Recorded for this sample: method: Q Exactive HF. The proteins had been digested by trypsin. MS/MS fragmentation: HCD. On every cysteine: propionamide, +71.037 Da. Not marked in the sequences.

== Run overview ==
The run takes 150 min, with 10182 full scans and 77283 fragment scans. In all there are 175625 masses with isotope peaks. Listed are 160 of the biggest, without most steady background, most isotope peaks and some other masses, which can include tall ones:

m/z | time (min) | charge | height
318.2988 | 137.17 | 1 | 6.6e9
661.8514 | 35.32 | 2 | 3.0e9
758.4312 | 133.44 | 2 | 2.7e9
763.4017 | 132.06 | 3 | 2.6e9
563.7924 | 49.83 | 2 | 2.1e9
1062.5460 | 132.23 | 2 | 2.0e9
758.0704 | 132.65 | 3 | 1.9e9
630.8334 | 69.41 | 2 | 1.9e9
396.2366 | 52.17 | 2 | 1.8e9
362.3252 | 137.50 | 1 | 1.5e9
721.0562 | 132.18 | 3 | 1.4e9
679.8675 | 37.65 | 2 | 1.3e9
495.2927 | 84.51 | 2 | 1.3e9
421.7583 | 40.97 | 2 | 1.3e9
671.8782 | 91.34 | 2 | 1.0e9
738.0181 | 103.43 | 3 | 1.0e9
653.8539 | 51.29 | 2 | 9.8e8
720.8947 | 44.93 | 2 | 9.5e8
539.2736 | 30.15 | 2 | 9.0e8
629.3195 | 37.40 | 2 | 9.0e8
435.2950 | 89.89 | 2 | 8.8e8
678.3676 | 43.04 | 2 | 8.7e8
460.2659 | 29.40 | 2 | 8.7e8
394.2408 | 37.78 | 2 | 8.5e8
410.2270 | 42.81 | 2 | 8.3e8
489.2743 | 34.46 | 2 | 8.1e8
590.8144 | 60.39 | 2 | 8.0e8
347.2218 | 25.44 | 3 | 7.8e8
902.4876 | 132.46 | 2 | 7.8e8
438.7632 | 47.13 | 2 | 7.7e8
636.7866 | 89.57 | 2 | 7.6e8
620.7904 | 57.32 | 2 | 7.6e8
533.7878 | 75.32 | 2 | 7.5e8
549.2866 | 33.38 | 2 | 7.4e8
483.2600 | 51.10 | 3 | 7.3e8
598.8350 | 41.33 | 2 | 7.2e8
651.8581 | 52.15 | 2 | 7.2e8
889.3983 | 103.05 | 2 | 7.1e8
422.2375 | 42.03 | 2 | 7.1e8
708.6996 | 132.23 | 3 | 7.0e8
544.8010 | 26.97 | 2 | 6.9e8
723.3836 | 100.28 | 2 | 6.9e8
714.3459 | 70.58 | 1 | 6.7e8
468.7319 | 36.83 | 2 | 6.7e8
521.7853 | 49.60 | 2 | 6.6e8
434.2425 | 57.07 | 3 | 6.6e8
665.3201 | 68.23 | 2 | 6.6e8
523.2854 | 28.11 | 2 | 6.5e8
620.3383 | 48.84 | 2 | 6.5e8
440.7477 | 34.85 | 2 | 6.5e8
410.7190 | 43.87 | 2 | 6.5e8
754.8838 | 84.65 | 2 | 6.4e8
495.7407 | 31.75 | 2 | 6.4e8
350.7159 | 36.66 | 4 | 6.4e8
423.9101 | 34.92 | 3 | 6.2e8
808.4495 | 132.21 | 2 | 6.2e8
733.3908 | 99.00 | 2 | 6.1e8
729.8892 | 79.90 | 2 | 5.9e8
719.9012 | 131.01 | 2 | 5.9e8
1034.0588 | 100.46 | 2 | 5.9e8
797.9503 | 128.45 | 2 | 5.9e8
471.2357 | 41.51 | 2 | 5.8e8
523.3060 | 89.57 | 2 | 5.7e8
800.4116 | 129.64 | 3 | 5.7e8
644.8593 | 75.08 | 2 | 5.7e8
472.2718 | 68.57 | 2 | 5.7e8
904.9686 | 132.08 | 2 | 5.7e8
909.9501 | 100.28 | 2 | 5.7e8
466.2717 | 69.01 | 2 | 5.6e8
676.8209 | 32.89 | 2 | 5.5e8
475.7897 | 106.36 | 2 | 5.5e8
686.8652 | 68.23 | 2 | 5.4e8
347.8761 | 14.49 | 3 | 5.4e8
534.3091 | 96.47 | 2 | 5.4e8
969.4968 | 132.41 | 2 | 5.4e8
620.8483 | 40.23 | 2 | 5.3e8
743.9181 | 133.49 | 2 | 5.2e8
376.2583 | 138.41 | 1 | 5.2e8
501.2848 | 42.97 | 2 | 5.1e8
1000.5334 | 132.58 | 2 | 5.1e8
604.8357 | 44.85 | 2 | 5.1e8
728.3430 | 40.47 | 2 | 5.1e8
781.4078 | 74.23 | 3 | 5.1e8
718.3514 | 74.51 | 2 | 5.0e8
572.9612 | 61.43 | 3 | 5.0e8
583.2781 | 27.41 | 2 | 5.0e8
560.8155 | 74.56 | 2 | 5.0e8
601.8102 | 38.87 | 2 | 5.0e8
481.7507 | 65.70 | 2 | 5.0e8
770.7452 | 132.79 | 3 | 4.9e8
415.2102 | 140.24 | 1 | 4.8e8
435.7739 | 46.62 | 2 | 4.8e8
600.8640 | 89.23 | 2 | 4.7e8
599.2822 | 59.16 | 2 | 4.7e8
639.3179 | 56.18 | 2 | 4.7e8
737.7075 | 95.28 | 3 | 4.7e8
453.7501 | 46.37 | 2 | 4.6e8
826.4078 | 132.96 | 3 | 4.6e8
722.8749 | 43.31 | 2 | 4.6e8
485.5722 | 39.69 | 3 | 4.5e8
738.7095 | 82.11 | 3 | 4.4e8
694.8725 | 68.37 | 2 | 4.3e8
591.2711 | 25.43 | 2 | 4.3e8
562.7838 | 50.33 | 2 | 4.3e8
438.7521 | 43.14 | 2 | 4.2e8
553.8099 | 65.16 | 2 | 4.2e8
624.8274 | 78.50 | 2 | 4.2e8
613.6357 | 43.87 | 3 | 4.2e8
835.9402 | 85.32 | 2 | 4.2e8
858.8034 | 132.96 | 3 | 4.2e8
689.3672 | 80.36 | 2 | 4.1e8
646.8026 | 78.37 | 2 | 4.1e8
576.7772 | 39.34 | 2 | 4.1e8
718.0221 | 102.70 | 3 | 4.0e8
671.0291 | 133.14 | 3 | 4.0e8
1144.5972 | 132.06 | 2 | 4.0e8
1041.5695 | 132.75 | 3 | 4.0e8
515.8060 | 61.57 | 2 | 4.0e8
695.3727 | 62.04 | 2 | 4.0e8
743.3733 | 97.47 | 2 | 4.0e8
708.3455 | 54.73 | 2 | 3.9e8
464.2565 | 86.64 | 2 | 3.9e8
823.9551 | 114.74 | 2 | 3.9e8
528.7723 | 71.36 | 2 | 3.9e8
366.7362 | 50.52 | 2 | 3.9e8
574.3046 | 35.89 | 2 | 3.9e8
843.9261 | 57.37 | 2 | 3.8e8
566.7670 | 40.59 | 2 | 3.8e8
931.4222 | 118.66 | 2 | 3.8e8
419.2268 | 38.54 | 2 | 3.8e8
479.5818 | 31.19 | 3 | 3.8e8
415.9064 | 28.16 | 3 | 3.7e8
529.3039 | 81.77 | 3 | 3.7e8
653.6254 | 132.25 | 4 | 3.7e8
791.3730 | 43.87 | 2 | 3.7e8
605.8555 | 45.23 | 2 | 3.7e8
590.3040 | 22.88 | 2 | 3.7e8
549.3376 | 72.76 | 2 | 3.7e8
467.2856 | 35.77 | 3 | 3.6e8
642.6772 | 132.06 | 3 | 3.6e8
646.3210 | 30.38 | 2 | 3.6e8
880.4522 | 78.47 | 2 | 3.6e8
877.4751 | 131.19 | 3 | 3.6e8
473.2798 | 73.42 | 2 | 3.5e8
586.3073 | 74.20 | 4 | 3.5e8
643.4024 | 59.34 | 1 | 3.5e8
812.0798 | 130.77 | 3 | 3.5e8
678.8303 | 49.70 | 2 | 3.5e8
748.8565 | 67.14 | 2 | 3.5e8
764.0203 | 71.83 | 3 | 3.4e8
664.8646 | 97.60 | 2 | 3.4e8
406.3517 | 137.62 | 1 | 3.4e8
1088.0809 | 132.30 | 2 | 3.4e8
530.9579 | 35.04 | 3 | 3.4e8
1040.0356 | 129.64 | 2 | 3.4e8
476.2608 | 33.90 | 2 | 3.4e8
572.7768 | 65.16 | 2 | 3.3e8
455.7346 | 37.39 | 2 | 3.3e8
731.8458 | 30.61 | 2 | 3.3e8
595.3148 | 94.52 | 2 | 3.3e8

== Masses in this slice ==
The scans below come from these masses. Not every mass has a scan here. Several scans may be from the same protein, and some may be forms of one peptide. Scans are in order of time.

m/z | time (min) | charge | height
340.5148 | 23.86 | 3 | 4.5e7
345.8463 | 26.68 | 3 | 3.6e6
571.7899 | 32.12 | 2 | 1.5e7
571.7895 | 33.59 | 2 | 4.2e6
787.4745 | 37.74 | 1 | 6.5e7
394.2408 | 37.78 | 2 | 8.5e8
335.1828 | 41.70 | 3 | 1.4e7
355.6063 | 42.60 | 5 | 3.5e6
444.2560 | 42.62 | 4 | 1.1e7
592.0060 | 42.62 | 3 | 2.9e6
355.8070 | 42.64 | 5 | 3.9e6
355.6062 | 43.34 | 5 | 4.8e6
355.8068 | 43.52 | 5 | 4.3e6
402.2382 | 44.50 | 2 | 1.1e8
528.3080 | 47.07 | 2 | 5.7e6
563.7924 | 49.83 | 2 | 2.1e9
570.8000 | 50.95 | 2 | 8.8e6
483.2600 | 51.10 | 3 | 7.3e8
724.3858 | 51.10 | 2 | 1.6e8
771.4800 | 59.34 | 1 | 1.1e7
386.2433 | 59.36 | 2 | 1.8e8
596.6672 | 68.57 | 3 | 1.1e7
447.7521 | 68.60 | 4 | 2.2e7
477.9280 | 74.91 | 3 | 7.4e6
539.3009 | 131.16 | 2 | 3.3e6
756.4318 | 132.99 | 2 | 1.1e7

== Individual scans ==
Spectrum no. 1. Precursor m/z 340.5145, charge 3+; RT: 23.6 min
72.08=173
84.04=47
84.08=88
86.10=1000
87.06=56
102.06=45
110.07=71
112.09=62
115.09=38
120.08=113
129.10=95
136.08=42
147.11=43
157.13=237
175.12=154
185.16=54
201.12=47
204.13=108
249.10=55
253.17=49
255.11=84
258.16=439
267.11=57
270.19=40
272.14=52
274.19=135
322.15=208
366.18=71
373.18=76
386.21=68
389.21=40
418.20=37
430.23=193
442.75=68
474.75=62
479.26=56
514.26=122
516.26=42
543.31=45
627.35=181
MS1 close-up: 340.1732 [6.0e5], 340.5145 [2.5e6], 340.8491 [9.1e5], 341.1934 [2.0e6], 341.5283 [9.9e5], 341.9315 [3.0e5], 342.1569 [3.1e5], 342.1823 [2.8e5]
Annotated peaks: 175.12 = y_1 +R, 322.15 = y_2 +M[Oxidation], 418.20 = y_6²⁺, 474.75 = y_7²⁺ +L, 258.16 = y_2-CH4SO, 373.18 = y_3-CH4SO, 386.21 = y_6-CH4SO²⁺, 442.75 = y_7-CH4SO²⁺, 157.13 = a_2, 514.26 = internal RLED, 84.04 = Imm-E-H2O, 86.10 = Imm-L/I, 102.06 = Imm-E, 112.09 = Imm-R-NH3
First choice: ALRLEDM[Oxidation]R
P(correct): 98%
Next best: -

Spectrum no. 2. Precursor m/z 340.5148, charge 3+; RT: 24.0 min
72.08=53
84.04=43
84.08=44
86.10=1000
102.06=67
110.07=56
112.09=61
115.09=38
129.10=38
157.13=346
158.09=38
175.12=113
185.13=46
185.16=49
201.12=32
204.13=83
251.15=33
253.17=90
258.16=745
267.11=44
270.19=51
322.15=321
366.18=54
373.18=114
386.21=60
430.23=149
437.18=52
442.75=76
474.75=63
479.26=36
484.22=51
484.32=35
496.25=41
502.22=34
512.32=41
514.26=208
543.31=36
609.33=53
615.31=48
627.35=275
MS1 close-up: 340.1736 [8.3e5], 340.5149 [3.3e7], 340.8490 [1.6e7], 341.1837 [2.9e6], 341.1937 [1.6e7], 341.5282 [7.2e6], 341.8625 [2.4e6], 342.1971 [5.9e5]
The same precursor as scan 1 and at about the same time. Recurring here: that scan's y_1, y_2 and y_7²⁺.
Annotated peaks: 175.12 = y_1 +R, 322.15 = y_2 +M[Oxidation], 437.18 = y_3 +D, 474.75 = y_7²⁺, 185.13 = b_2 +AL, 158.09 = y_1-NH3, 258.16 = y_2-CH4SO, 373.18 = y_3-CH4SO, 502.22 = y_4-CH4SO, 615.31 = y_5-CH4SO, 442.75 = y_7-CH4SO²⁺, 157.13 = a_2, 270.19 = internal LR, 512.32 = internal LRLE, 514.26 = internal RLED, 84.04 = Imm-E-H2O, 86.10 = Imm-L/I, 102.06 = Imm-E, 112.09 = Imm-R-NH3
First choice: ALRLEDM[Oxidation]R
P(correct): 99%
Next best: -

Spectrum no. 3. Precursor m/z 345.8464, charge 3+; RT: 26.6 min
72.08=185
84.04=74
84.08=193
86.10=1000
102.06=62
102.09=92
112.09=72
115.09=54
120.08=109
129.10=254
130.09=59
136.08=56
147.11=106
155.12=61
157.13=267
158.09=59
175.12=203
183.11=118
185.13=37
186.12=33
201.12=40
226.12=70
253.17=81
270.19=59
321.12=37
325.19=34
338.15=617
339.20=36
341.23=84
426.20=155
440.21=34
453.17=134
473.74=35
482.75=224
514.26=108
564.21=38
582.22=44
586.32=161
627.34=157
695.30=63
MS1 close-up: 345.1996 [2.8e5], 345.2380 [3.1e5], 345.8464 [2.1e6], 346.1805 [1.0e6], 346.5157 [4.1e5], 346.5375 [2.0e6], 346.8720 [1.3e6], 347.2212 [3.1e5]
Against scan 2, the neutral mass is about 15.99 Da heavier. Recurring here: scan 2's b_2 and y_1. Shifted by that mass, divided by the ion's charge: that scan's y_2 to 338.15, y_3 to 453.17, y_7²⁺ to 482.75.
Annotated peaks: 175.12 = y_1 +R, 338.15 = y_2 +M[Dioxidation], 453.17 = y_3 +D, 582.22 = y_4 +E, 695.30 = y_5 +L, 426.20 = y_6²⁺ +R, 482.75 = y_7²⁺ +L, 185.13 = b_2 +AL, 341.23 = b_3 +R, 158.09 = y_1-NH3, 321.12 = y_2-NH3, 564.21 = y_4-H2O, 473.74 = y_7-H2O²⁺, 157.13 = a_2, 270.19 = internal LR, 514.26 = internal RLED, 84.04 = Imm-E-H2O, 86.10 = Imm-L/I, 102.06 = Imm-E, 112.09 = Imm-R-NH3
First choice: ALRLEDM[Dioxidation]R
P(correct): 90%
Next best: -

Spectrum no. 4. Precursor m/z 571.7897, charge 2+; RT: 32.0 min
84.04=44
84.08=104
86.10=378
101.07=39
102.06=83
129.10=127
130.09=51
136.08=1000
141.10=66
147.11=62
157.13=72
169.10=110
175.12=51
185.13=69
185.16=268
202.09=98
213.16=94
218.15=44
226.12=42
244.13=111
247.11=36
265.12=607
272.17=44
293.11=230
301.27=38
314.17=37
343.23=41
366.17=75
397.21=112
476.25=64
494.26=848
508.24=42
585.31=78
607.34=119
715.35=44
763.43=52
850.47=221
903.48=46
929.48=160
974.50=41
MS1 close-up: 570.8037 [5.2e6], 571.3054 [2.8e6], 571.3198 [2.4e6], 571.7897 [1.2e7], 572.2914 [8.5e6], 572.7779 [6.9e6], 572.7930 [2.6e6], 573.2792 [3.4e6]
Annotated peaks: 147.11 = y_1 +K, 218.15 = y_2 +A, 494.26 = y_4 +P[Oxidation]Y, 607.34 = y_5 +I, 763.43 = y_7 +GV, 850.47 = y_8 +S, 293.11 = b_2 +YE, 129.10 = y_1-H2O, 130.09 = y_1-NH3, 476.25 = y_4-H2O, 265.12 = a_2, 185.16 = internal VI-CO, 213.16 = internal VI, 226.12 = internal SGV-H2O, 244.13 = internal SGV, 84.04 = Imm-E-H2O, 84.08 = Imm-K-NH3, 86.10 = Imm-L/I, 102.06 = Imm-E, 136.08 = Imm-Y
First choice: YESGVIP[Oxidation]YAK
P(correct): 65%
Next best: none of these [35%]

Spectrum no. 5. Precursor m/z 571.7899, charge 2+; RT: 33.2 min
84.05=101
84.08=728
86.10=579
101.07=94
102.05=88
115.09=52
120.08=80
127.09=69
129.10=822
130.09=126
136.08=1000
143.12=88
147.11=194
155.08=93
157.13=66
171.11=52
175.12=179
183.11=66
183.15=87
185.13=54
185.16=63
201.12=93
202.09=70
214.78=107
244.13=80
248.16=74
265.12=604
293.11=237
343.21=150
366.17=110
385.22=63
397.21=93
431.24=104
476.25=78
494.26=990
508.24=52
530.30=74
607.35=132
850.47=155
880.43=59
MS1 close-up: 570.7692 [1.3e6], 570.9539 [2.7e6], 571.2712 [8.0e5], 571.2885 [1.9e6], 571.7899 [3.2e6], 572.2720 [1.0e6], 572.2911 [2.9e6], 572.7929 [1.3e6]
Annotated peaks: 147.11 = y_1 +K, 494.26 = y_4 +P[Oxidation]YA, 607.35 = y_5 +I, 850.47 = y_8 +SGV, 293.11 = b_2 +YE, 129.10 = y_1-H2O, 130.09 = y_1-NH3, 201.12 = y_2-NH3, 476.25 = y_4-H2O, 265.12 = a_2, 244.13 = internal SGV, 84.05 = Imm-E-H2O, 84.08 = Imm-K-NH3, 86.10 = Imm-L/I, 102.05 = Imm-E, 136.08 = Imm-Y
First choice: YESGVIP[Oxidation]YAK
P(correct): 30%
Next best: none of these [70%]

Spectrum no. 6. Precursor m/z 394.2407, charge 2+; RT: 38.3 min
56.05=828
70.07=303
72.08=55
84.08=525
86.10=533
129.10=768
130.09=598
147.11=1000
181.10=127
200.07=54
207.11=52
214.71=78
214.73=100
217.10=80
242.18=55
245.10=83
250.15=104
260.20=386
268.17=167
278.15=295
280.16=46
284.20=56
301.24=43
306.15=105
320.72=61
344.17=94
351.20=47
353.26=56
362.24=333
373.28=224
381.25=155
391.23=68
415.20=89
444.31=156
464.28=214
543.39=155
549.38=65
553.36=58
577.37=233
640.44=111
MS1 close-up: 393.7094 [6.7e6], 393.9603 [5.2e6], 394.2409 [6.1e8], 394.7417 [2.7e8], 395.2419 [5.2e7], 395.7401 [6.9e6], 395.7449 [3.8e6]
Annotated peaks: 147.11 = y_1 +K, 260.20 = y_2 +L, 373.28 = y_3 +L, 444.31 = y_4 +A, 543.39 = y_5 +V, 640.44 = y_6 +P, 320.72 = y_6²⁺, 245.10 = b_2 +M[Oxidation]P, 344.17 = b_3 +V, 415.20 = b_4 +A, 129.10 = y_1-H2O, 130.09 = y_1-NH3, 242.18 = y_2-H2O, 181.10 = b_2-CH4SO, 280.16 = b_3-CH4SO, 351.20 = b_4-CH4SO, 464.28 = b_5-CH4SO, 577.37 = b_6-CH4SO, 217.10 = a_2, 362.24 = precursor-CH4SO²⁺, 268.17 = internal PVA, 284.20 = internal VAL, 381.25 = internal PVAL, 70.07 = Imm-P, 72.08 = Imm-V, 84.08 = Imm-K-NH3, 86.10 = Imm-L/I
First choice: M[Oxidation]PVALLK
P(correct): 99%
Next best: -

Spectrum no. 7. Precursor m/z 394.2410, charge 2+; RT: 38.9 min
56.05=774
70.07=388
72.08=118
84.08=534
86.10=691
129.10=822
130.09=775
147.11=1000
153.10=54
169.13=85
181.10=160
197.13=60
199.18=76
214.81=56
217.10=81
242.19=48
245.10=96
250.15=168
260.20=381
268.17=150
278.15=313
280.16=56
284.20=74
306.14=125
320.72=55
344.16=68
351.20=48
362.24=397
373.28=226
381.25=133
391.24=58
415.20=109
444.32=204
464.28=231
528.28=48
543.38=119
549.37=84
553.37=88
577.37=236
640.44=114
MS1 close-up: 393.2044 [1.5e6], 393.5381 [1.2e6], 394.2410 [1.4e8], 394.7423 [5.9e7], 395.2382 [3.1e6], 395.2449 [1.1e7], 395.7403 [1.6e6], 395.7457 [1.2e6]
The same precursor as scan 6. Recurring here: that scan's b_4, y_1, y_2, y_3, y_4, y_5, y_6 and y_6²⁺.
Annotated peaks: 147.11 = y_1 +K, 260.20 = y_2 +L, 373.28 = y_3 +L, 444.32 = y_4 +A, 543.38 = y_5 +V, 640.44 = y_6 +P, 320.72 = y_6²⁺, 245.10 = b_2 +M[Oxidation]P, 344.16 = b_3 +V, 415.20 = b_4 +A, 528.28 = b_5 +L, 129.10 = y_1-H2O, 130.09 = y_1-NH3, 242.19 = y_2-H2O, 181.10 = b_2-CH4SO, 280.16 = b_3-CH4SO, 351.20 = b_4-CH4SO, 464.28 = b_5-CH4SO, 577.37 = b_6-CH4SO, 217.10 = a_2, 362.24 = precursor-CH4SO²⁺, 169.13 = internal PV-CO, 197.13 = internal PV, 268.17 = internal PVA, 284.20 = internal VAL, 381.25 = internal PVAL, 70.07 = Imm-P, 72.08 = Imm-V, 84.08 = Imm-K-NH3, 86.10 = Imm-L/I
First choice: M[Oxidation]PVALLK
P(correct): 99%
Next best: -

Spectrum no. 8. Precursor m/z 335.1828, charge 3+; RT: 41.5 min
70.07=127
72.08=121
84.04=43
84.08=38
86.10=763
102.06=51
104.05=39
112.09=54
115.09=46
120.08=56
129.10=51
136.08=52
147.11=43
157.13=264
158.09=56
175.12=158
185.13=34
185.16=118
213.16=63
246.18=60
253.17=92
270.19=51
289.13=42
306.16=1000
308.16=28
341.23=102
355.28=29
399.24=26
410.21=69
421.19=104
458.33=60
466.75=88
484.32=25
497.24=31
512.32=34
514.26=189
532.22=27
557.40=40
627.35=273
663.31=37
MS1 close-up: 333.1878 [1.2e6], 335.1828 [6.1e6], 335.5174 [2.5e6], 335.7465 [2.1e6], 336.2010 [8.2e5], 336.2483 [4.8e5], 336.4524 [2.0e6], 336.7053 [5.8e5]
Relative to scan 1, the neutral mass is about 16.00 Da lighter. The peaks in common include scan 1's y_1. Moved by the same mass, divided by the ion's charge: that scan's y_2 to 306.16, y_6²⁺ to 410.21, y_7²⁺ to 466.75.
Annotated peaks: 175.12 = y_1 +R, 306.16 = y_2 +M, 421.19 = y_3 +D, 663.31 = y_5 +LE, 410.21 = y_6²⁺ +R, 466.75 = y_7²⁺ +L, 185.13 = b_2 +AL, 341.23 = b_3 +R, 158.09 = y_1-NH3, 289.13 = y_2-NH3, 532.22 = y_4-H2O, 157.13 = a_2, 270.19 = internal LR, 399.24 = internal RLE, 512.32 = internal LRLE, 514.26 = internal RLED, 84.04 = Imm-E-H2O, 86.10 = Imm-L/I, 102.06 = Imm-E, 104.05 = Imm-M, 112.09 = Imm-R-NH3
First choice: ALRLEDMR
P(correct): 99%
Next best: -

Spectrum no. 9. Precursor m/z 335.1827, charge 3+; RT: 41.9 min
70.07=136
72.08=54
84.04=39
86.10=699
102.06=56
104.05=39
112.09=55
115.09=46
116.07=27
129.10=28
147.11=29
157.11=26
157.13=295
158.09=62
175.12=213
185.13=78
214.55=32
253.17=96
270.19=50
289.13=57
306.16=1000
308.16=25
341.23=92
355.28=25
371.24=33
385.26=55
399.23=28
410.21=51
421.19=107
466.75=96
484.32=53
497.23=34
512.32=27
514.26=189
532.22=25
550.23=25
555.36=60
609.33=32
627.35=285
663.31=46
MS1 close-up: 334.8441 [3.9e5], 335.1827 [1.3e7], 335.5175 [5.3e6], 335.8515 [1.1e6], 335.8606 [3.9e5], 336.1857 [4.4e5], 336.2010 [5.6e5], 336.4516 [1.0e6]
Same precursor as scan 8 and at about the same time. The peaks in common include scan 8's b_2, b_3, y_1, y_2, y_3, y_5, y_6²⁺ and y_7²⁺.
Annotated peaks: 175.12 = y_1 +R, 306.16 = y_2 +M, 421.19 = y_3 +D, 550.23 = y_4 +E, 663.31 = y_5 +L, 410.21 = y_6²⁺ +R, 466.75 = y_7²⁺ +L, 185.13 = b_2 +AL, 341.23 = b_3 +R, 157.11 = y_1-H2O, 158.09 = y_1-NH3, 289.13 = y_2-NH3, 532.22 = y_4-H2O, 157.13 = a_2, 270.19 = internal LR, 399.23 = internal RLE, 512.32 = internal LRLE, 514.26 = internal RLED, 84.04 = Imm-E-H2O, 86.10 = Imm-L/I, 102.06 = Imm-E, 104.05 = Imm-M, 112.09 = Imm-R-NH3
First choice: ALRLEDMR
P(correct): 99%
Next best: -

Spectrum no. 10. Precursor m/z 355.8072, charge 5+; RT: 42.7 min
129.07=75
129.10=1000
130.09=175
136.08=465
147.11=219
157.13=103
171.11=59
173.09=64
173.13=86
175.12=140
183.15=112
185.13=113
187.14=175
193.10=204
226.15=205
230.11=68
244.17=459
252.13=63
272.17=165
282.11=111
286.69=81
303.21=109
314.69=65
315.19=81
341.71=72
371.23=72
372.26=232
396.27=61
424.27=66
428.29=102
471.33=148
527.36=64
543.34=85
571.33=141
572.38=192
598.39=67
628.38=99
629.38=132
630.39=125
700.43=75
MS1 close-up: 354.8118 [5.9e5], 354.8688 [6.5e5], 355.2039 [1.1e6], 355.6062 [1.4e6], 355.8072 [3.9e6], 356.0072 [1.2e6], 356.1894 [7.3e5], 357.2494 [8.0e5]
Annotated peaks: 147.11 = y_1 +K, 244.17 = y_2 +P, 372.26 = y_3 +K, 471.33 = y_4 +V, 572.38 = y_5 +T, 286.69 = y_5²⁺, 700.43 = y_7 +GA, 129.10 = y_1-H2O, 130.09 = y_1-NH3, 226.15 = y_2-H2O, 341.71 = y_7-H2O²⁺, 230.11 = internal GAT, 424.27 = internal GRPL
First choice: M[Oxidation]DKFGRPLLGATVKPK selected as M+1
P(correct): 70%
Next best: MDKFGRP[Oxidation]LLGATVKPK selected as M+1 [20%]
The doubt is over which residue is modified.

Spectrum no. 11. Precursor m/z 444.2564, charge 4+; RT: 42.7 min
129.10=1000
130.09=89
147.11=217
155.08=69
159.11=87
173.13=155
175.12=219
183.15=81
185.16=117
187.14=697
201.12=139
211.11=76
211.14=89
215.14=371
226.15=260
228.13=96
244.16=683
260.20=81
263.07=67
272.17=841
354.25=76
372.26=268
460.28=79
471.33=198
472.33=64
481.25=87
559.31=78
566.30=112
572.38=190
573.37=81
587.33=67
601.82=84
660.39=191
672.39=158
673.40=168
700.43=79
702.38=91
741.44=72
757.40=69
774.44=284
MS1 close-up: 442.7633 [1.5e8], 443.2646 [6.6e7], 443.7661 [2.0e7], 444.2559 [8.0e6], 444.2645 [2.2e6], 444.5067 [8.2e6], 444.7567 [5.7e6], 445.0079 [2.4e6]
Annotated peaks: 147.11 = y_1 +K, 244.16 = y_2 +P, 372.26 = y_3 +K, 471.33 = y_4 +V, 572.38 = y_5 +T, 215.14 = y_6³⁺ +A, 700.43 = y_7 +G, 263.07 = b_2 +M[Oxidation]D, 481.25 = b_8²⁺, 566.30 = b_10²⁺ +LG, 601.82 = b_11²⁺ +A, 129.10 = y_1-H2O, 130.09 = y_1-NH3, 226.15 = y_2-H2O, 354.25 = y_3-H2O
First choice: M[Oxidation]DKFGRPLLGATVKPK
P(correct): 99%
Next best: -

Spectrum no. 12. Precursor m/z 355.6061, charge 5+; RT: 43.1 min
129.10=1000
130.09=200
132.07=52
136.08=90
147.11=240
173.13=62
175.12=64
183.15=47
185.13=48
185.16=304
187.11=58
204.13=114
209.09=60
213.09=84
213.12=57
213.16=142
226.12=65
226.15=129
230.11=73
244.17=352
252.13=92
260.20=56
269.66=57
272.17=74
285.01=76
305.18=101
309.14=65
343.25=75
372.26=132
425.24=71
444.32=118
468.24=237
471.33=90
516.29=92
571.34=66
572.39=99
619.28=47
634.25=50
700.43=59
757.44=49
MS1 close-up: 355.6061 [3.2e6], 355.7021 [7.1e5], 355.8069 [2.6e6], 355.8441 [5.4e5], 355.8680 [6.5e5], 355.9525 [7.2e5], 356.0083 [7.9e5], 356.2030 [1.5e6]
The same neutral mass as scan 11, at another charge and at about the same time. The peaks in common include that scan's y_1, y_2, y_3, y_4 and y_7.
Annotated peaks: 147.11 = y_1 +K, 244.17 = y_2 +P, 372.26 = y_3 +K, 471.33 = y_4 +V, 700.43 = y_7 +GAT, 129.10 = y_1-H2O, 130.09 = y_1-NH3, 226.15 = y_2-H2O, 230.11 = internal GAT
First choice: M[Oxidation]DKFGRPLLGATVKPK
P(correct): 90%
Next best: -

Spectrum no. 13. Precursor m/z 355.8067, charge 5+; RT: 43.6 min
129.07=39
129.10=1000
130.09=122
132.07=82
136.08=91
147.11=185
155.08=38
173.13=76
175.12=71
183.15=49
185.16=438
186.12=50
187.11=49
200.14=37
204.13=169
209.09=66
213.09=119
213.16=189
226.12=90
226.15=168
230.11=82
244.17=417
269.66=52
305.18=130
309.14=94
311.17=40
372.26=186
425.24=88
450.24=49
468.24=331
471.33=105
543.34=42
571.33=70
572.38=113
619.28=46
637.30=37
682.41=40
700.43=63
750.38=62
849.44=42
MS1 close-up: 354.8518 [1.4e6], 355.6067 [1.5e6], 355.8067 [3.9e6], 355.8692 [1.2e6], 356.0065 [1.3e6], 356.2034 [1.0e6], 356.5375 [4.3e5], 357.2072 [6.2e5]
Annotated peaks: 147.11 = y_1 +K, 244.17 = y_2 +P, 372.26 = y_3 +K, 471.33 = y_4 +V, 572.38 = y_5 +T, 700.43 = y_7 +GA, 129.10 = y_1-H2O, 130.09 = y_1-NH3, 226.15 = y_2-H2O, 230.11 = internal GAT
First choice: M[Oxidation]DKFGRPLLGATVKPK selected as M+1
P(correct): 70%
Next best: MDKFGRP[Oxidation]LLGATVKPK selected as M+1 [15%]
The doubt is over which residue is modified.

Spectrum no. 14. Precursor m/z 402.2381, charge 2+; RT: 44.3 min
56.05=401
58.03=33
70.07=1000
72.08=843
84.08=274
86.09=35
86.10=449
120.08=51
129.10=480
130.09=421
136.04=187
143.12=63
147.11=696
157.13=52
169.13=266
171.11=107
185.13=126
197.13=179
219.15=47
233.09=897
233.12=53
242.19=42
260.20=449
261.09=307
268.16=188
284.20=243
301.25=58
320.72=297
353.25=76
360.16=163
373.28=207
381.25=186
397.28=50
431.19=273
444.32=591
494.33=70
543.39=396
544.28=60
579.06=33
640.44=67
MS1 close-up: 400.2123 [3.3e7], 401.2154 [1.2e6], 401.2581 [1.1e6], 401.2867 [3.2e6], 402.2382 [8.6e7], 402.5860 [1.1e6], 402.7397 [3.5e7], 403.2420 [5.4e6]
Compared with scan 7, the neutral mass is about 15.99 Da heavier. The peaks in common include that scan's y_1, y_2, y_3, y_4, y_5, y_6 and y_6²⁺. Moved by the same mass: that scan's b_2 to 261.09, b_3 to 360.16, b_4 to 431.19, b_5 to 544.28.
Annotated peaks: 147.11 = y_1 +K, 260.20 = y_2 +L, 373.28 = y_3 +L, 444.32 = y_4 +A, 543.39 = y_5 +V, 640.44 = y_6 +P, 320.72 = y_6²⁺, 261.09 = b_2 +M[Dioxidation]P, 360.16 = b_3 +V, 431.19 = b_4 +A, 544.28 = b_5 +L, 129.10 = y_1-H2O, 130.09 = y_1-NH3, 242.19 = y_2-H2O, 136.04 = a_1, 233.09 = a_2, 143.12 = internal VA-CO, 157.13 = internal AL-CO, 169.13 = internal PV-CO, 171.11 = internal VA, 185.13 = internal AL, 197.13 = internal PV, 268.16 = internal PVA, 284.20 = internal VAL, 381.25 = internal PVAL, 397.28 = internal VALL, 494.33 = internal PVALL, 70.07 = Imm-P, 72.08 = Imm-V, 84.08 = Imm-K-NH3, 86.10 = Imm-L/I
First choice: M[Dioxidation]PVALLK
P(correct): 90%
Next best: -

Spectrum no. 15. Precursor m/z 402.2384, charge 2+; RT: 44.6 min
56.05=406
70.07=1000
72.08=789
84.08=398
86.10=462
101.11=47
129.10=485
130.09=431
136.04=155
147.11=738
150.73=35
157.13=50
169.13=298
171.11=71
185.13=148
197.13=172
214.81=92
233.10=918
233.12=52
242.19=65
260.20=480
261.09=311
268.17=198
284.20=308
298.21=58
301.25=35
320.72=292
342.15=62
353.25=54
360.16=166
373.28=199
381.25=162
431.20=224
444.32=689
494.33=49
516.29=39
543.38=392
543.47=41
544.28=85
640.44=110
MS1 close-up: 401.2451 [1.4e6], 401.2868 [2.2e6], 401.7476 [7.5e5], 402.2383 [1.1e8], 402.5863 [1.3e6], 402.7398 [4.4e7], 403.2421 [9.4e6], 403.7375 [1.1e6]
The same precursor as scan 14 and at about the same time. Shared peaks include that scan's b_5, y_1, y_2, y_3, y_4, y_5, y_6 and y_6²⁺.
Annotated peaks: 147.11 = y_1 +K, 260.20 = y_2 +L, 373.28 = y_3 +L, 444.32 = y_4 +A, 543.38 = y_5 +V, 640.44 = y_6 +P, 320.72 = y_6²⁺, 261.09 = b_2 +M[Dioxidation]P, 360.16 = b_3 +V, 431.20 = b_4 +A, 544.28 = b_5 +L, 129.10 = y_1-H2O, 130.09 = y_1-NH3, 242.19 = y_2-H2O, 342.15 = b_3-H2O, 136.04 = a_1, 233.10 = a_2, 157.13 = internal AL-CO, 169.13 = internal PV-CO, 171.11 = internal VA, 185.13 = internal AL, 197.13 = internal PV, 268.17 = internal PVA, 284.20 = internal VAL, 298.21 = internal ALL, 381.25 = internal PVAL, 494.33 = internal PVALL, 70.07 = Imm-P, 72.08 = Imm-V, 84.08 = Imm-K-NH3, 86.10 = Imm-L/I, 101.11 = Imm-K
First choice: M[Dioxidation]PVALLK
P(correct): 90%
Next best: -

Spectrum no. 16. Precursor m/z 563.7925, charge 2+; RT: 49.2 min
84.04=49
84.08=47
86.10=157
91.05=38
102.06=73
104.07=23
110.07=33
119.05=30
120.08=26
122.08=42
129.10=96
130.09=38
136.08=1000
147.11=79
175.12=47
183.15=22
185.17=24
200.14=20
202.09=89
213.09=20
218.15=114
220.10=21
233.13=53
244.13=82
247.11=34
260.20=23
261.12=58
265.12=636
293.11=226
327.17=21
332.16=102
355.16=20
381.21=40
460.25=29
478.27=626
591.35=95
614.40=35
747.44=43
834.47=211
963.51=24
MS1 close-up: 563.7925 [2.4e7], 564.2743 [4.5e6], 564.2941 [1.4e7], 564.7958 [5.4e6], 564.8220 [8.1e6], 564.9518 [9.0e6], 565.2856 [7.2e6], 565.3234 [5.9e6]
Annotated peaks: 147.11 = y_1 +K, 218.15 = y_2 +A, 381.21 = y_3 +Y, 478.27 = y_4 +P, 591.35 = y_5 +I, 747.44 = y_7 +GV, 834.47 = y_8 +S, 963.51 = y_9 +E, 293.11 = b_2 +YE, 129.10 = y_1-H2O, 130.09 = y_1-NH3, 200.14 = y_2-H2O, 460.25 = y_4-H2O, 265.12 = a_2, 233.13 = internal PY-CO, 244.13 = internal SGV, 261.12 = internal PY, 332.16 = internal PYA, 84.04 = Imm-E-H2O, 84.08 = Imm-K-NH3, 86.10 = Imm-L/I, 102.06 = Imm-E, 136.08 = Imm-Y
First choice: YESGVIPYAK
P(correct): 99%
Next best: -

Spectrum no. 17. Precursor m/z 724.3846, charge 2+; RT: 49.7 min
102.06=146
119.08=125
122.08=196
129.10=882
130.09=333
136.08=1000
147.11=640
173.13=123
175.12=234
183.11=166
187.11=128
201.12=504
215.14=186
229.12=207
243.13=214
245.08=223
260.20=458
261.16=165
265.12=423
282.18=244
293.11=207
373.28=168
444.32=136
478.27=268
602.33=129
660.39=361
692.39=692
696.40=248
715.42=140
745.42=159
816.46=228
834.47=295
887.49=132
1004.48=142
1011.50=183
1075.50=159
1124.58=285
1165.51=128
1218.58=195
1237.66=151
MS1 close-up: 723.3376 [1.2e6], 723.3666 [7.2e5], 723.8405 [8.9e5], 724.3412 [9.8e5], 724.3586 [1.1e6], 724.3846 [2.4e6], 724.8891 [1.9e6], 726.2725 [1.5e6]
Annotated peaks: 147.11 = y_1 +K, 260.20 = y_2 +L, 373.28 = y_3 +L, 444.32 = y_4 +A, 243.13 = b_2 +LE, 129.10 = y_1-H2O, 130.09 = y_1-NH3, 215.14 = a_2, 102.06 = Imm-E
First choice: LEDM[Dioxidation]RMPVALLK
P(correct): 30%
Next best: LEDMRM[Dioxidation]PVALLK [10%]; none of these [60%]
The doubt is over which residue is modified.

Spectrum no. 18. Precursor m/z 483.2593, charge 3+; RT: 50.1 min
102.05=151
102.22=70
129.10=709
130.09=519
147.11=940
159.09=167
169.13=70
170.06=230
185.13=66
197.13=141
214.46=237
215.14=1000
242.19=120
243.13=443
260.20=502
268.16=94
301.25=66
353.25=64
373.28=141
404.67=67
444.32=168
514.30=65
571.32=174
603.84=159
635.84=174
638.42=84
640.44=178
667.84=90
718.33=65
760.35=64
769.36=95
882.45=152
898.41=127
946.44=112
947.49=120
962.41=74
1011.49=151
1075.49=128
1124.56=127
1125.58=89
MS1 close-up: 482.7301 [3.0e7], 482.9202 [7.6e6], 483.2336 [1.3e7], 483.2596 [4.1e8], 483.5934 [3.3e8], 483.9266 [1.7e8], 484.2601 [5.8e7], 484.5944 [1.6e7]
Compared with scan 7, this peptide measures about 660.29 Da heavier. Recurring here: scan 7's y_1, y_2, y_3, y_4 and y_6. Shifted by that mass: scan 7's b_4 to 1075.49 (b_9 here).
Annotated peaks: 147.11 = y_1 +K, 260.20 = y_2 +L, 373.28 = y_3 +L, 444.32 = y_4 +A, 640.44 = y_6 +PV, 667.84 = y_11²⁺, 243.13 = b_2 +LE, 404.67 = b_6²⁺, 1075.49 = b_9 +PVA, 129.10 = y_1-H2O, 130.09 = y_1-NH3, 242.19 = y_2-H2O, 635.84 = y_11-CH4SO²⁺, 1011.49 = b_9-CH4SO, 215.14 = a_2, 169.13 = internal PV-CO, 185.13 = internal AL, 197.13 = internal PV, 268.16 = internal PVA, 102.05 = Imm-E
First choice: LEDM[Oxidation]RM[Oxidation]PVALLK
P(correct): 99%
Next best: -

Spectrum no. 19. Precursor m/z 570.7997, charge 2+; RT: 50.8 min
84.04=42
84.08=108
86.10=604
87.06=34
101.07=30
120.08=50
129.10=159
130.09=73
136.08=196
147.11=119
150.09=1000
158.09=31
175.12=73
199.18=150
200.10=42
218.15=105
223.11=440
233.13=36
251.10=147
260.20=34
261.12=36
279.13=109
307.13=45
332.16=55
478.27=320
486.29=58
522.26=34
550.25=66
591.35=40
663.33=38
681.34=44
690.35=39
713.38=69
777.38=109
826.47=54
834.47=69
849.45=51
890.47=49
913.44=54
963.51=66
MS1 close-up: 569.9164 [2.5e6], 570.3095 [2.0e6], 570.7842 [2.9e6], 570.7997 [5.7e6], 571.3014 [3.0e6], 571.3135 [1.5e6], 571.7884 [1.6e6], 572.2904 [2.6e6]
Compared with scan 16, the neutral mass is about 14.01 Da heavier. Shared peaks include scan 16's y_1, y_2, y_4, y_5 and y_8. Moved by the same mass: scan 16's b_2 to 307.13.
Annotated peaks: 147.11 = y_1 +K, 218.15 = y_2 +A, 478.27 = y_4 +PY, 591.35 = y_5 +I, 834.47 = y_8 +SGV, 307.13 = b_2 +YE[Methyl], 550.25 = b_5 +SGV, 663.33 = b_6 +I, 129.10 = y_1-H2O, 130.09 = y_1-NH3, 279.13 = a_2, 522.26 = a_5, 332.16 = internal PYA, 84.08 = Imm-K-NH3, 86.10 = Imm-L/I, 136.08 = Imm-Y
First choice: YE[Methyl]SGVIPYAK
P(correct): 55%
Next best: none of these [45%]

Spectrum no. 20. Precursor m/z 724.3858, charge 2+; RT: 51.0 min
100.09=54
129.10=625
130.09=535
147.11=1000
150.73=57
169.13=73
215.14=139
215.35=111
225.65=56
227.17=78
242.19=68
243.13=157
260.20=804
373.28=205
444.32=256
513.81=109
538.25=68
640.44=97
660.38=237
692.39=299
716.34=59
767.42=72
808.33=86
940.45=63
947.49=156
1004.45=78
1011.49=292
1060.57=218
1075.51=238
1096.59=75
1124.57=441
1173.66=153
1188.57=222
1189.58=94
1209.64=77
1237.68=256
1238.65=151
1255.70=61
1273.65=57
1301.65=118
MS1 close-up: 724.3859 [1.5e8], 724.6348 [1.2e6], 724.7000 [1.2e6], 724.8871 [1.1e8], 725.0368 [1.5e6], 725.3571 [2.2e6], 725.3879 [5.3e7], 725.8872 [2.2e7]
Same neutral mass as scan 18, in a different charge state. The peaks in common include that scan's b_2, y_1, y_2, y_3, y_4 and y_6.
Annotated peaks: 147.11 = y_1 +K, 260.20 = y_2 +L, 373.28 = y_3 +L, 444.32 = y_4 +A, 640.44 = y_6 +PV, 243.13 = b_2 +LE, 808.33 = b_6, 1004.45 = b_8 +PV, 538.25 = b_9²⁺ +A, 1188.57 = b_10 +L, 1301.65 = b_11 +L, 129.10 = y_1-H2O, 130.09 = y_1-NH3, 242.19 = y_2-H2O, 940.45 = b_8-CH4SO, 1011.49 = b_9-CH4SO, 1124.57 = b_10-CH4SO, 215.14 = a_2, 1273.65 = a_11, 692.39 = precursor-CH4SO²⁺, 227.17 = internal LL
First choice: LEDM[Oxidation]RM[Oxidation]PVALLK
P(correct): 99%
Next best: -

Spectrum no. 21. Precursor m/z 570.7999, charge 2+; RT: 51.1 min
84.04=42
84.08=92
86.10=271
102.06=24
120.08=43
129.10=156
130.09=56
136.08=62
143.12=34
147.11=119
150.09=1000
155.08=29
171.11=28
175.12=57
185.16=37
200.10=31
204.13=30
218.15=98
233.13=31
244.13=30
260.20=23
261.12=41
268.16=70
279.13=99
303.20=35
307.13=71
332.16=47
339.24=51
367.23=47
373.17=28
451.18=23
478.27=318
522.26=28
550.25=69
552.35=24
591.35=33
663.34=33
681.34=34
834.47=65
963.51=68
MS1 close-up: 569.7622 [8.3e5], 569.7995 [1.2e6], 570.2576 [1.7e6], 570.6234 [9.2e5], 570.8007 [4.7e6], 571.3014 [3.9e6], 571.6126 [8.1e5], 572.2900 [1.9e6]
Compared with scan 16, this peptide measures about 14.01 Da heavier. Shared peaks include scan 16's y_1, y_2, y_4, y_5 and y_8. Moved by the same mass: scan 16's b_2 to 307.13.
Annotated peaks: 147.11 = y_1 +K, 218.15 = y_2 +A, 478.27 = y_4 +PY, 591.35 = y_5 +I, 834.47 = y_8 +SGV, 307.13 = b_2 +YE[Methyl], 451.18 = b_4 +SG, 550.25 = b_5 +V, 663.34 = b_6 +I, 129.10 = y_1-H2O, 130.09 = y_1-NH3, 279.13 = a_2, 522.26 = a_5, 244.13 = internal SGV, 332.16 = internal PYA, 367.23 = internal GVIP, 84.08 = Imm-K-NH3, 86.10 = Imm-L/I, 136.08 = Imm-Y
First choice: YE[Methyl]SGVIPYAK
P(correct): 60%
Next best: none of these [40%]

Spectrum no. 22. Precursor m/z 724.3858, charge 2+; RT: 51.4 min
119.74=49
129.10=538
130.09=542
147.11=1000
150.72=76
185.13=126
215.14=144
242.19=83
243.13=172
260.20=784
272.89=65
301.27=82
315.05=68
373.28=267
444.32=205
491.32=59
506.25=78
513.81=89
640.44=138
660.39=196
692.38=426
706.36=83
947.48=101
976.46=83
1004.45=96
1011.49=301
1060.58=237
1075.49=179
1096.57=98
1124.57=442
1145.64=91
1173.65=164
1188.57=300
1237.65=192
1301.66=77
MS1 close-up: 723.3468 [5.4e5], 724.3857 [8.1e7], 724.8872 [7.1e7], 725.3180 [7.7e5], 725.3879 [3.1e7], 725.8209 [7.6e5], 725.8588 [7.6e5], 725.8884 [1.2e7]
The same precursor as scan 20 and at about the same time. Shared peaks include scan 20's b_8, b_10, b_11, y_1, y_2, y_3, y_4 and y_6.
Annotated peaks: 147.11 = y_1 +K, 260.20 = y_2 +L, 373.28 = y_3 +L, 444.32 = y_4 +A, 640.44 = y_6 +PV, 243.13 = b_2 +LE, 1004.45 = b_8, 1075.49 = b_9 +A, 1188.57 = b_10 +L, 1301.66 = b_11 +L, 129.10 = y_1-H2O, 130.09 = y_1-NH3, 242.19 = y_2-H2O, 1011.49 = b_9-CH4SO, 1124.57 = b_10-CH4SO, 1237.65 = b_11-CH4SO, 215.14 = a_2, 976.46 = a_8, 692.38 = precursor-CH4SO²⁺, 185.13 = internal AL
First choice: LEDM[Oxidation]RM[Oxidation]PVALLK
P(correct): 99%
Next best: -

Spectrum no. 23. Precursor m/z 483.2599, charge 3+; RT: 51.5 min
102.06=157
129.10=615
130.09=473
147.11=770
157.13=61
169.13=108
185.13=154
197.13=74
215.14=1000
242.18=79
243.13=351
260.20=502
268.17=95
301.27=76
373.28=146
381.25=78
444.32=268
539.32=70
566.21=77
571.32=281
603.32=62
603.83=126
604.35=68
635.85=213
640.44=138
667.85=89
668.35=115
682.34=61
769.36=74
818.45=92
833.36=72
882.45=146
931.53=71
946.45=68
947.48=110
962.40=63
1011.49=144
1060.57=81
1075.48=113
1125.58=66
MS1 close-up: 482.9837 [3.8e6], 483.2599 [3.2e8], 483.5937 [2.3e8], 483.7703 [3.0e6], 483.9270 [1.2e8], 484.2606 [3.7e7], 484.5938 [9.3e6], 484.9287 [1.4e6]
The same neutral mass as scan 20, in a different charge state and at about the same time. The peaks in common include that scan's b_2, y_1, y_2, y_3, y_4 and y_6.
Annotated peaks: 147.11 = y_1 +K, 260.20 = y_2 +L, 373.28 = y_3 +L, 444.32 = y_4 +A, 640.44 = y_6 +PV, 603.32 = y_10²⁺, 667.85 = y_11²⁺ +E, 243.13 = b_2 +LE, 1075.48 = b_9, 129.10 = y_1-H2O, 130.09 = y_1-NH3, 242.18 = y_2-H2O, 571.32 = y_10-CH4SO²⁺, 635.85 = y_11-CH4SO²⁺, 1011.49 = b_9-CH4SO, 215.14 = a_2, 157.13 = internal AL-CO, 169.13 = internal PV-CO, 185.13 = internal AL, 197.13 = internal PV, 268.17 = internal PVA, 381.25 = internal PVAL, 566.21 = internal DM[Oxidation]RM[Oxidation], 102.06 = Imm-E, 668.35 = y_11²⁺ M+1
First choice: LEDM[Oxidation]RM[Oxidation]PVALLK
P(correct): 99%
Next best: -

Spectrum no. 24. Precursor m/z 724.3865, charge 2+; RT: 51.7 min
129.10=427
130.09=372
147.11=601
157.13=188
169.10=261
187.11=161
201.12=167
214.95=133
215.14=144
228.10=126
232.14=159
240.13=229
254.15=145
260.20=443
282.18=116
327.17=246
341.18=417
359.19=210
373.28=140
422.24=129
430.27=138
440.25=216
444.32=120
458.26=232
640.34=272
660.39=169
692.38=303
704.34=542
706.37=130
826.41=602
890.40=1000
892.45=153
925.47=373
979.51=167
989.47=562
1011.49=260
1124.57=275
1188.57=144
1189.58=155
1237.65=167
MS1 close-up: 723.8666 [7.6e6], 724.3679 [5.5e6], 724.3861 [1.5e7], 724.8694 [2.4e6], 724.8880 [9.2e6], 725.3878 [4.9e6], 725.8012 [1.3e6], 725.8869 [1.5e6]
Annotated peaks: 147.11 = y_1 +K, 260.20 = y_2 +L, 373.28 = y_3 +L, 444.32 = y_4 +A, 1188.57 = b_10, 129.10 = y_1-H2O, 130.09 = y_1-NH3, 215.14 = a_2
First choice: LEDM[Dioxidation]RMPVALLK
P(correct): 30%
Next best: LEDMRM[Dioxidation]PVALLK [10%]; none of these [60%]
The doubt is over which residue is modified.

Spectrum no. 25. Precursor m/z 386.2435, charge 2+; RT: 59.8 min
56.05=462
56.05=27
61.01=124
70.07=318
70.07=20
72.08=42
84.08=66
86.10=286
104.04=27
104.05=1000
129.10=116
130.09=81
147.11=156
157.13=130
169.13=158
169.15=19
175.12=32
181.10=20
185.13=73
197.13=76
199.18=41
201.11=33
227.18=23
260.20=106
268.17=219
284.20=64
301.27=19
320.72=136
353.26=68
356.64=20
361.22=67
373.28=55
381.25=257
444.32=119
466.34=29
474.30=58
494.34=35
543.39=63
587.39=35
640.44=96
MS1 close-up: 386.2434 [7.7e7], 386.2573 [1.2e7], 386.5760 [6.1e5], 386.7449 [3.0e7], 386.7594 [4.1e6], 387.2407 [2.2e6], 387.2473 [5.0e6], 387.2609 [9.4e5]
Compared with scan 6, this peptide measures about 15.99 Da lighter. Shared peaks include that scan's y_1, y_2, y_3, y_4, y_5, y_6 and y_6²⁺.
Annotated peaks: 147.11 = y_1 +K, 260.20 = y_2 +L, 373.28 = y_3 +L, 444.32 = y_4 +A, 543.39 = y_5 +V, 640.44 = y_6 +P, 320.72 = y_6²⁺, 129.10 = y_1-H2O, 130.09 = y_1-NH3, 201.11 = a_2, 157.13 = internal AL-CO, 169.13 = internal PV-CO, 185.13 = internal AL, 197.13 = internal PV, 199.18 = internal LL-CO, 227.18 = internal LL, 268.17 = internal PVA, 284.20 = internal VAL, 381.25 = internal PVAL, 494.34 = internal PVALL, 70.07 = Imm-P, 72.08 = Imm-V, 84.08 = Imm-K-NH3, 86.10 = Imm-L/I, 104.05 = Imm-M
First choice: MPVALLK
P(correct): 99%
Next best: -

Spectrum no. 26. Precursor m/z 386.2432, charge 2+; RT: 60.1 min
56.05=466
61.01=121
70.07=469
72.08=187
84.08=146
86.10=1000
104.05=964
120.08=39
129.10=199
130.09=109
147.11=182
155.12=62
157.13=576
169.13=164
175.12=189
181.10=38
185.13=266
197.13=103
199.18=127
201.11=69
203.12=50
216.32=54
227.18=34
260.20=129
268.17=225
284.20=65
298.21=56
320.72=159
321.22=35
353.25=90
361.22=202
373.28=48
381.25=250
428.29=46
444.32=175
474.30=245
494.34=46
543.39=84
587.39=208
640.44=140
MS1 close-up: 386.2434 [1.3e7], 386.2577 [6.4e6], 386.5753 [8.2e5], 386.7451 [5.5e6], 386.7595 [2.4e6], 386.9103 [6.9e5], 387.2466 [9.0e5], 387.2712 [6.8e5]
Same precursor as scan 25 and at about the same time. Recurring here: that scan's y_1, y_2, y_3, y_4, y_5, y_6 and y_6²⁺.
Annotated peaks: 147.11 = y_1 +K, 260.20 = y_2 +L, 373.28 = y_3 +L, 444.32 = y_4 +A, 543.39 = y_5 +V, 640.44 = y_6 +P, 320.72 = y_6²⁺, 129.10 = y_1-H2O, 130.09 = y_1-NH3, 201.11 = a_2, 157.13 = internal AL-CO, 169.13 = internal PV-CO, 185.13 = internal AL, 197.13 = internal PV, 199.18 = internal LL-CO, 227.18 = internal LL, 268.17 = internal PVA, 284.20 = internal VAL, 298.21 = internal ALL, 381.25 = internal PVAL, 494.34 = internal PVALL, 70.07 = Imm-P, 72.08 = Imm-V, 84.08 = Imm-K-NH3, 86.10 = Imm-L/I, 104.05 = Imm-M
First choice: MPVALLK
P(correct): 99%
Next best: -

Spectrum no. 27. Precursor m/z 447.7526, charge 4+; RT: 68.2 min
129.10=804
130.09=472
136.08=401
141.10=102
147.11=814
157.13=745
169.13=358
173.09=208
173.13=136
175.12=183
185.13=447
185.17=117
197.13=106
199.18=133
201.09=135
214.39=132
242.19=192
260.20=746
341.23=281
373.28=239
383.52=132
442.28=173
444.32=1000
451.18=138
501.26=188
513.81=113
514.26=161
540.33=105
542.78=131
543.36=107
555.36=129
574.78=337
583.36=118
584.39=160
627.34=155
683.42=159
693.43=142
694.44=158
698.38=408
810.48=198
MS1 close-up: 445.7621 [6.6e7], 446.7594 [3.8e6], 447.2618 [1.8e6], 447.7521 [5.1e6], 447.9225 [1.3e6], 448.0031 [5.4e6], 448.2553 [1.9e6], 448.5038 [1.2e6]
Against scan 23, this peptide measures about 340.22 Da heavier. Shared peaks include that scan's y_1, y_2, y_3 and y_4. Shifted by that mass: that scan's b_2 to 583.36 (b_5 here).
Annotated peaks: 147.11 = y_1 +K, 260.20 = y_2 +L, 373.28 = y_3 +L, 444.32 = y_4 +A, 185.13 = b_2 +AL, 341.23 = b_3 +R, 583.36 = b_5 +LE, 698.38 = b_6 +D, 501.26 = b_8²⁺ +M[Oxidation]R, 574.78 = b_9²⁺ +M[Oxidation], 383.52 = b_9³⁺, 129.10 = y_1-H2O, 130.09 = y_1-NH3, 242.19 = y_2-H2O, 157.13 = a_2, 555.36 = a_5, 169.13 = internal PV-CO, 197.13 = internal PV, 451.18 = internal M[Oxidation]RM[Oxidation], 514.26 = internal RLED
First choice: ALRLEDM[Oxidation]RM[Oxidation]PVALLK
P(correct): 99%
Next best: -

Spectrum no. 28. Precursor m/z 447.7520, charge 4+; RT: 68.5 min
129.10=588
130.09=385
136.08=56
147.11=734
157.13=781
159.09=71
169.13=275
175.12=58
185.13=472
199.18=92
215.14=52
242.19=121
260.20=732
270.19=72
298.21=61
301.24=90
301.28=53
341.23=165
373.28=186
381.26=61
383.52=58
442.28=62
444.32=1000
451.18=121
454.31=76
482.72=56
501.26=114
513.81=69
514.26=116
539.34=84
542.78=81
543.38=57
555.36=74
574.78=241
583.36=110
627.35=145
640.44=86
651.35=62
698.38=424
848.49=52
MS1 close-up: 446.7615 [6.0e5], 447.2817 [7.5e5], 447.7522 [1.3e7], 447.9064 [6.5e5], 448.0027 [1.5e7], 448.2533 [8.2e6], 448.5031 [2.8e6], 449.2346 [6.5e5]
The same precursor as scan 27 and at about the same time. Shared peaks include scan 27's b_6, b_8²⁺, b_9²⁺, b_9³⁺, y_1, y_2, y_3 and y_4.
Annotated peaks: 147.11 = y_1 +K, 260.20 = y_2 +L, 373.28 = y_3 +L, 444.32 = y_4 +A, 543.38 = y_5 +V, 640.44 = y_6 +P, 185.13 = b_2 +AL, 341.23 = b_3 +R, 454.31 = b_4 +L, 583.36 = b_5 +E, 698.38 = b_6 +D, 501.26 = b_8²⁺ +M[Oxidation]R, 574.78 = b_9²⁺ +M[Oxidation], 383.52 = b_9³⁺, 129.10 = y_1-H2O, 130.09 = y_1-NH3, 242.19 = y_2-H2O, 157.13 = a_2, 555.36 = a_5, 270.19 = internal LR, 298.21 = internal ALL, 451.18 = internal M[Oxidation]RM[Oxidation], 514.26 = internal RLED
First choice: ALRLEDM[Oxidation]RM[Oxidation]PVALLK
P(correct): 99%
Next best: -

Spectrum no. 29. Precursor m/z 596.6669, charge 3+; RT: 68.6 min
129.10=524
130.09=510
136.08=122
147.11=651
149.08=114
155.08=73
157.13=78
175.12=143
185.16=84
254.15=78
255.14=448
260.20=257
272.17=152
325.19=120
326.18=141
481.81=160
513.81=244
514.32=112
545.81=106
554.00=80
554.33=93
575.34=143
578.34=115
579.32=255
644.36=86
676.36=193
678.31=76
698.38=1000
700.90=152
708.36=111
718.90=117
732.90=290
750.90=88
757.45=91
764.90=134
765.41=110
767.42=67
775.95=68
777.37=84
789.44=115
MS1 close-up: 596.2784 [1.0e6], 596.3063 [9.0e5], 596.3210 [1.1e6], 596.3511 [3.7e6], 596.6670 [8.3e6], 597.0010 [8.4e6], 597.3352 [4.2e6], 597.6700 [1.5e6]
Same neutral mass as scan 28, at another charge and at about the same time. The peaks in common include that scan's b_6, y_1 and y_2.
Annotated peaks: 147.11 = y_1 +K, 260.20 = y_2 +L, 545.81 = y_9²⁺, 698.38 = b_6, 708.36 = b_12²⁺, 764.90 = b_13²⁺ +L, 129.10 = y_1-H2O, 130.09 = y_1-NH3, 513.81 = y_9-CH4SO²⁺, 157.13 = a_2
First choice: ALRLEDM[Oxidation]RM[Oxidation]PVALLK
P(correct): 90%
Next best: -

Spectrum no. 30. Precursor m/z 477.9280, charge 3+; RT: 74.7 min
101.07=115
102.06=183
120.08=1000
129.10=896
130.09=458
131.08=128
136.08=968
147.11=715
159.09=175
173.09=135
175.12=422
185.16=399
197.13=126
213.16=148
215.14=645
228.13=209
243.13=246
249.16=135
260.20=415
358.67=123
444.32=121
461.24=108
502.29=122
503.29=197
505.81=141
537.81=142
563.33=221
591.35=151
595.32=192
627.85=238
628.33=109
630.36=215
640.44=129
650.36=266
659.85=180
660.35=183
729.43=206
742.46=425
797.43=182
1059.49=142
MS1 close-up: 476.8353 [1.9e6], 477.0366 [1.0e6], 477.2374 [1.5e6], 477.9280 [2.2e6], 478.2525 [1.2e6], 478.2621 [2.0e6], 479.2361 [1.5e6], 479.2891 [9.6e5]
Annotated peaks: 147.11 = y_1 +K, 260.20 = y_2 +L, 444.32 = y_4 +AL, 640.44 = y_6 +PV, 537.81 = y_9²⁺ +M[Oxidation]RM, 595.32 = y_10²⁺ +D, 659.85 = y_11²⁺ +E, 243.13 = b_2 +LE, 1059.49 = b_9, 129.10 = y_1-H2O, 130.09 = y_1-NH3, 505.81 = y_9-CH4SO²⁺, 563.33 = y_10-CH4SO²⁺, 627.85 = y_11-CH4SO²⁺, 215.14 = a_2, 102.06 = Imm-E, 660.35 = y_11²⁺ M+1
First choice: LEDM[Oxidation]RMPVALLK
P(correct): 50%
Next best: LEDMRM[Oxidation]PVALLK [50%]
The doubt is over which residue is modified.

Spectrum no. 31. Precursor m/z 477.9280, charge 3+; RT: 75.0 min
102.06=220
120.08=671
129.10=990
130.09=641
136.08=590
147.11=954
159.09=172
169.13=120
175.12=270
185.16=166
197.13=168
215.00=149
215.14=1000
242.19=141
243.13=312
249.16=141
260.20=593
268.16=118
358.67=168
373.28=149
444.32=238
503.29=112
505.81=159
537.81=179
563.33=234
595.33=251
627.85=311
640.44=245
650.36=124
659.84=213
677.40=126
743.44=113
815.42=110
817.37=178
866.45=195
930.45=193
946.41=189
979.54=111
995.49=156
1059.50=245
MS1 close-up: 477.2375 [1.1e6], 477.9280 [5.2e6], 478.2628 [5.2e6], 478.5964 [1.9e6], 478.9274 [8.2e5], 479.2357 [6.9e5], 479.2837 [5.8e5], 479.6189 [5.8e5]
Annotated peaks: 147.11 = y_1 +K, 260.20 = y_2 +L, 373.28 = y_3 +L, 444.32 = y_4 +A, 640.44 = y_6 +PV, 537.81 = y_9²⁺ +MRM[Oxidation], 595.33 = y_10²⁺ +D, 243.13 = b_2 +LE, 1059.50 = b_9, 129.10 = y_1-H2O, 130.09 = y_1-NH3, 242.19 = y_2-H2O, 505.81 = y_9-CH4SO²⁺, 563.33 = y_10-CH4SO²⁺, 995.49 = b_9-CH4SO, 215.14 = a_2, 169.13 = internal PV-CO, 197.13 = internal PV, 268.16 = internal PVA, 102.06 = Imm-E
First choice: LEDMRM[Oxidation]PVALLK
P(correct): 50%
Next best: LEDM[Oxidation]RMPVALLK [50%]
The doubt is over which residue is modified.

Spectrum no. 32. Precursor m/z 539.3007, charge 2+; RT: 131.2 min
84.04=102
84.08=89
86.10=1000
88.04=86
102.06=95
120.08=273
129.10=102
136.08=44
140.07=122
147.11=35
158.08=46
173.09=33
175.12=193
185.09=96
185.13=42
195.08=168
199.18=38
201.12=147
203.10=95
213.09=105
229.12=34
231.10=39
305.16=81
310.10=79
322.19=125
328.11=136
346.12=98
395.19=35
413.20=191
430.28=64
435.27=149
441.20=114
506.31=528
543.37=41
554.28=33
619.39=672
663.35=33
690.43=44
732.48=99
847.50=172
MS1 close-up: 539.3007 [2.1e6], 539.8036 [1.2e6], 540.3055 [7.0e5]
Annotated peaks: 175.12 = y_1 +R, 322.19 = y_2 +F, 435.27 = y_3 +L, 506.31 = y_4 +A, 619.39 = y_5 +L, 732.48 = y_6 +I, 847.50 = y_7 +D, 231.10 = b_2 +ET, 346.12 = b_3 +D, 305.16 = y_2-NH3, 213.09 = b_2-H2O, 328.11 = b_3-H2O, 441.20 = b_4-H2O, 554.28 = b_5-H2O, 102.06 = a_1, 203.10 = a_2, 185.13 = internal LA, 201.12 = internal DI-CO, 229.12 = internal DI, 84.04 = Imm-E-H2O, 86.10 = Imm-L/I, 88.04 = Imm-D, 120.08 = Imm-F
First choice: ETDILALFR
P(correct): 99%
Next best: -

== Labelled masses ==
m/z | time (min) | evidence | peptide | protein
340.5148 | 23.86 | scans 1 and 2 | ALRLEDM[Oxidation]R | rbcL
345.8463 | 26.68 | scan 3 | ALRLEDM[Dioxidation]R | rbcL
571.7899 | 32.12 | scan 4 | YESGVIP[Oxidation]YAK (uncertain) | rbcL, if the peptide is right
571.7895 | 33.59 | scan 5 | YESGVIP[Oxidation]YAK (only a guess) | rbcL, if the peptide is right
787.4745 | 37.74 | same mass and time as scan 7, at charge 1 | M[Oxidation]PVALLK | rbcL
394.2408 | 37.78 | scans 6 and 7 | M[Oxidation]PVALLK | rbcL
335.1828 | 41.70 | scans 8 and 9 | ALRLEDMR | rbcL
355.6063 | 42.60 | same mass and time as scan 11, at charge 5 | M[Oxidation]DKFGRPLLGATVKPK | rbcL
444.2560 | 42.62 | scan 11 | M[Oxidation]DKFGRPLLGATVKPK | rbcL
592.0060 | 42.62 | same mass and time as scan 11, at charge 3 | M[Oxidation]DKFGRPLLGATVKPK | rbcL
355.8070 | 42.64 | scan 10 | M[Oxidation]DKFGRPLLGATVKPK selected as M+1 (site uncertain) | rbcL
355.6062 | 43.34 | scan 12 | M[Oxidation]DKFGRPLLGATVKPK | rbcL
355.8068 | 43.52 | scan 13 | M[Oxidation]DKFGRPLLGATVKPK selected as M+1 (site uncertain) | rbcL
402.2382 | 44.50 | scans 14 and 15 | M[Dioxidation]PVALLK | rbcL
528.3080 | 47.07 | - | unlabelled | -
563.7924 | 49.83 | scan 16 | YESGVIPYAK | rbcL
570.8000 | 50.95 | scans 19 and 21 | YE[Methyl]SGVIPYAK (uncertain) | rbcL, if the peptide is right
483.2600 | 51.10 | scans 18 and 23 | LEDM[Oxidation]RM[Oxidation]PVALLK | rbcL
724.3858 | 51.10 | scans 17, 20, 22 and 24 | LEDM[Oxidation]RM[Oxidation]PVALLK | rbcL
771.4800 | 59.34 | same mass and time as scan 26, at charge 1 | MPVALLK | rbcL
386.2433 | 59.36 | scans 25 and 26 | MPVALLK | rbcL
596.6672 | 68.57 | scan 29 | ALRLEDM[Oxidation]RM[Oxidation]PVALLK | rbcL
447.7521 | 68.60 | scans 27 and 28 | ALRLEDM[Oxidation]RM[Oxidation]PVALLK | rbcL
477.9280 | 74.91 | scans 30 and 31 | LEDMRM[Oxidation]PVALLK (site uncertain) | rbcL
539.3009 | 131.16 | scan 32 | ETDILALFR | rbcL
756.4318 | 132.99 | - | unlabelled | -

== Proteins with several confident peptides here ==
- Scans 1, 2, 3, 6, 7, 8, 9, 10, 11, 12, 13, 14, 15, 16, 18, 20, 22, 23, 25, 26, 27, 28, 29, 30, 31 and 32: 7 peptides of Ribulose bisphosphate carboxylase large chain (rbcL, G9FID8, Phaeocystis antarctica). These scans cover residues 16-25, 37-45, 136-150 and 166-181 of its 488 residues. Scans 4, 5, 17, 19, 21 and 24 may belong here too.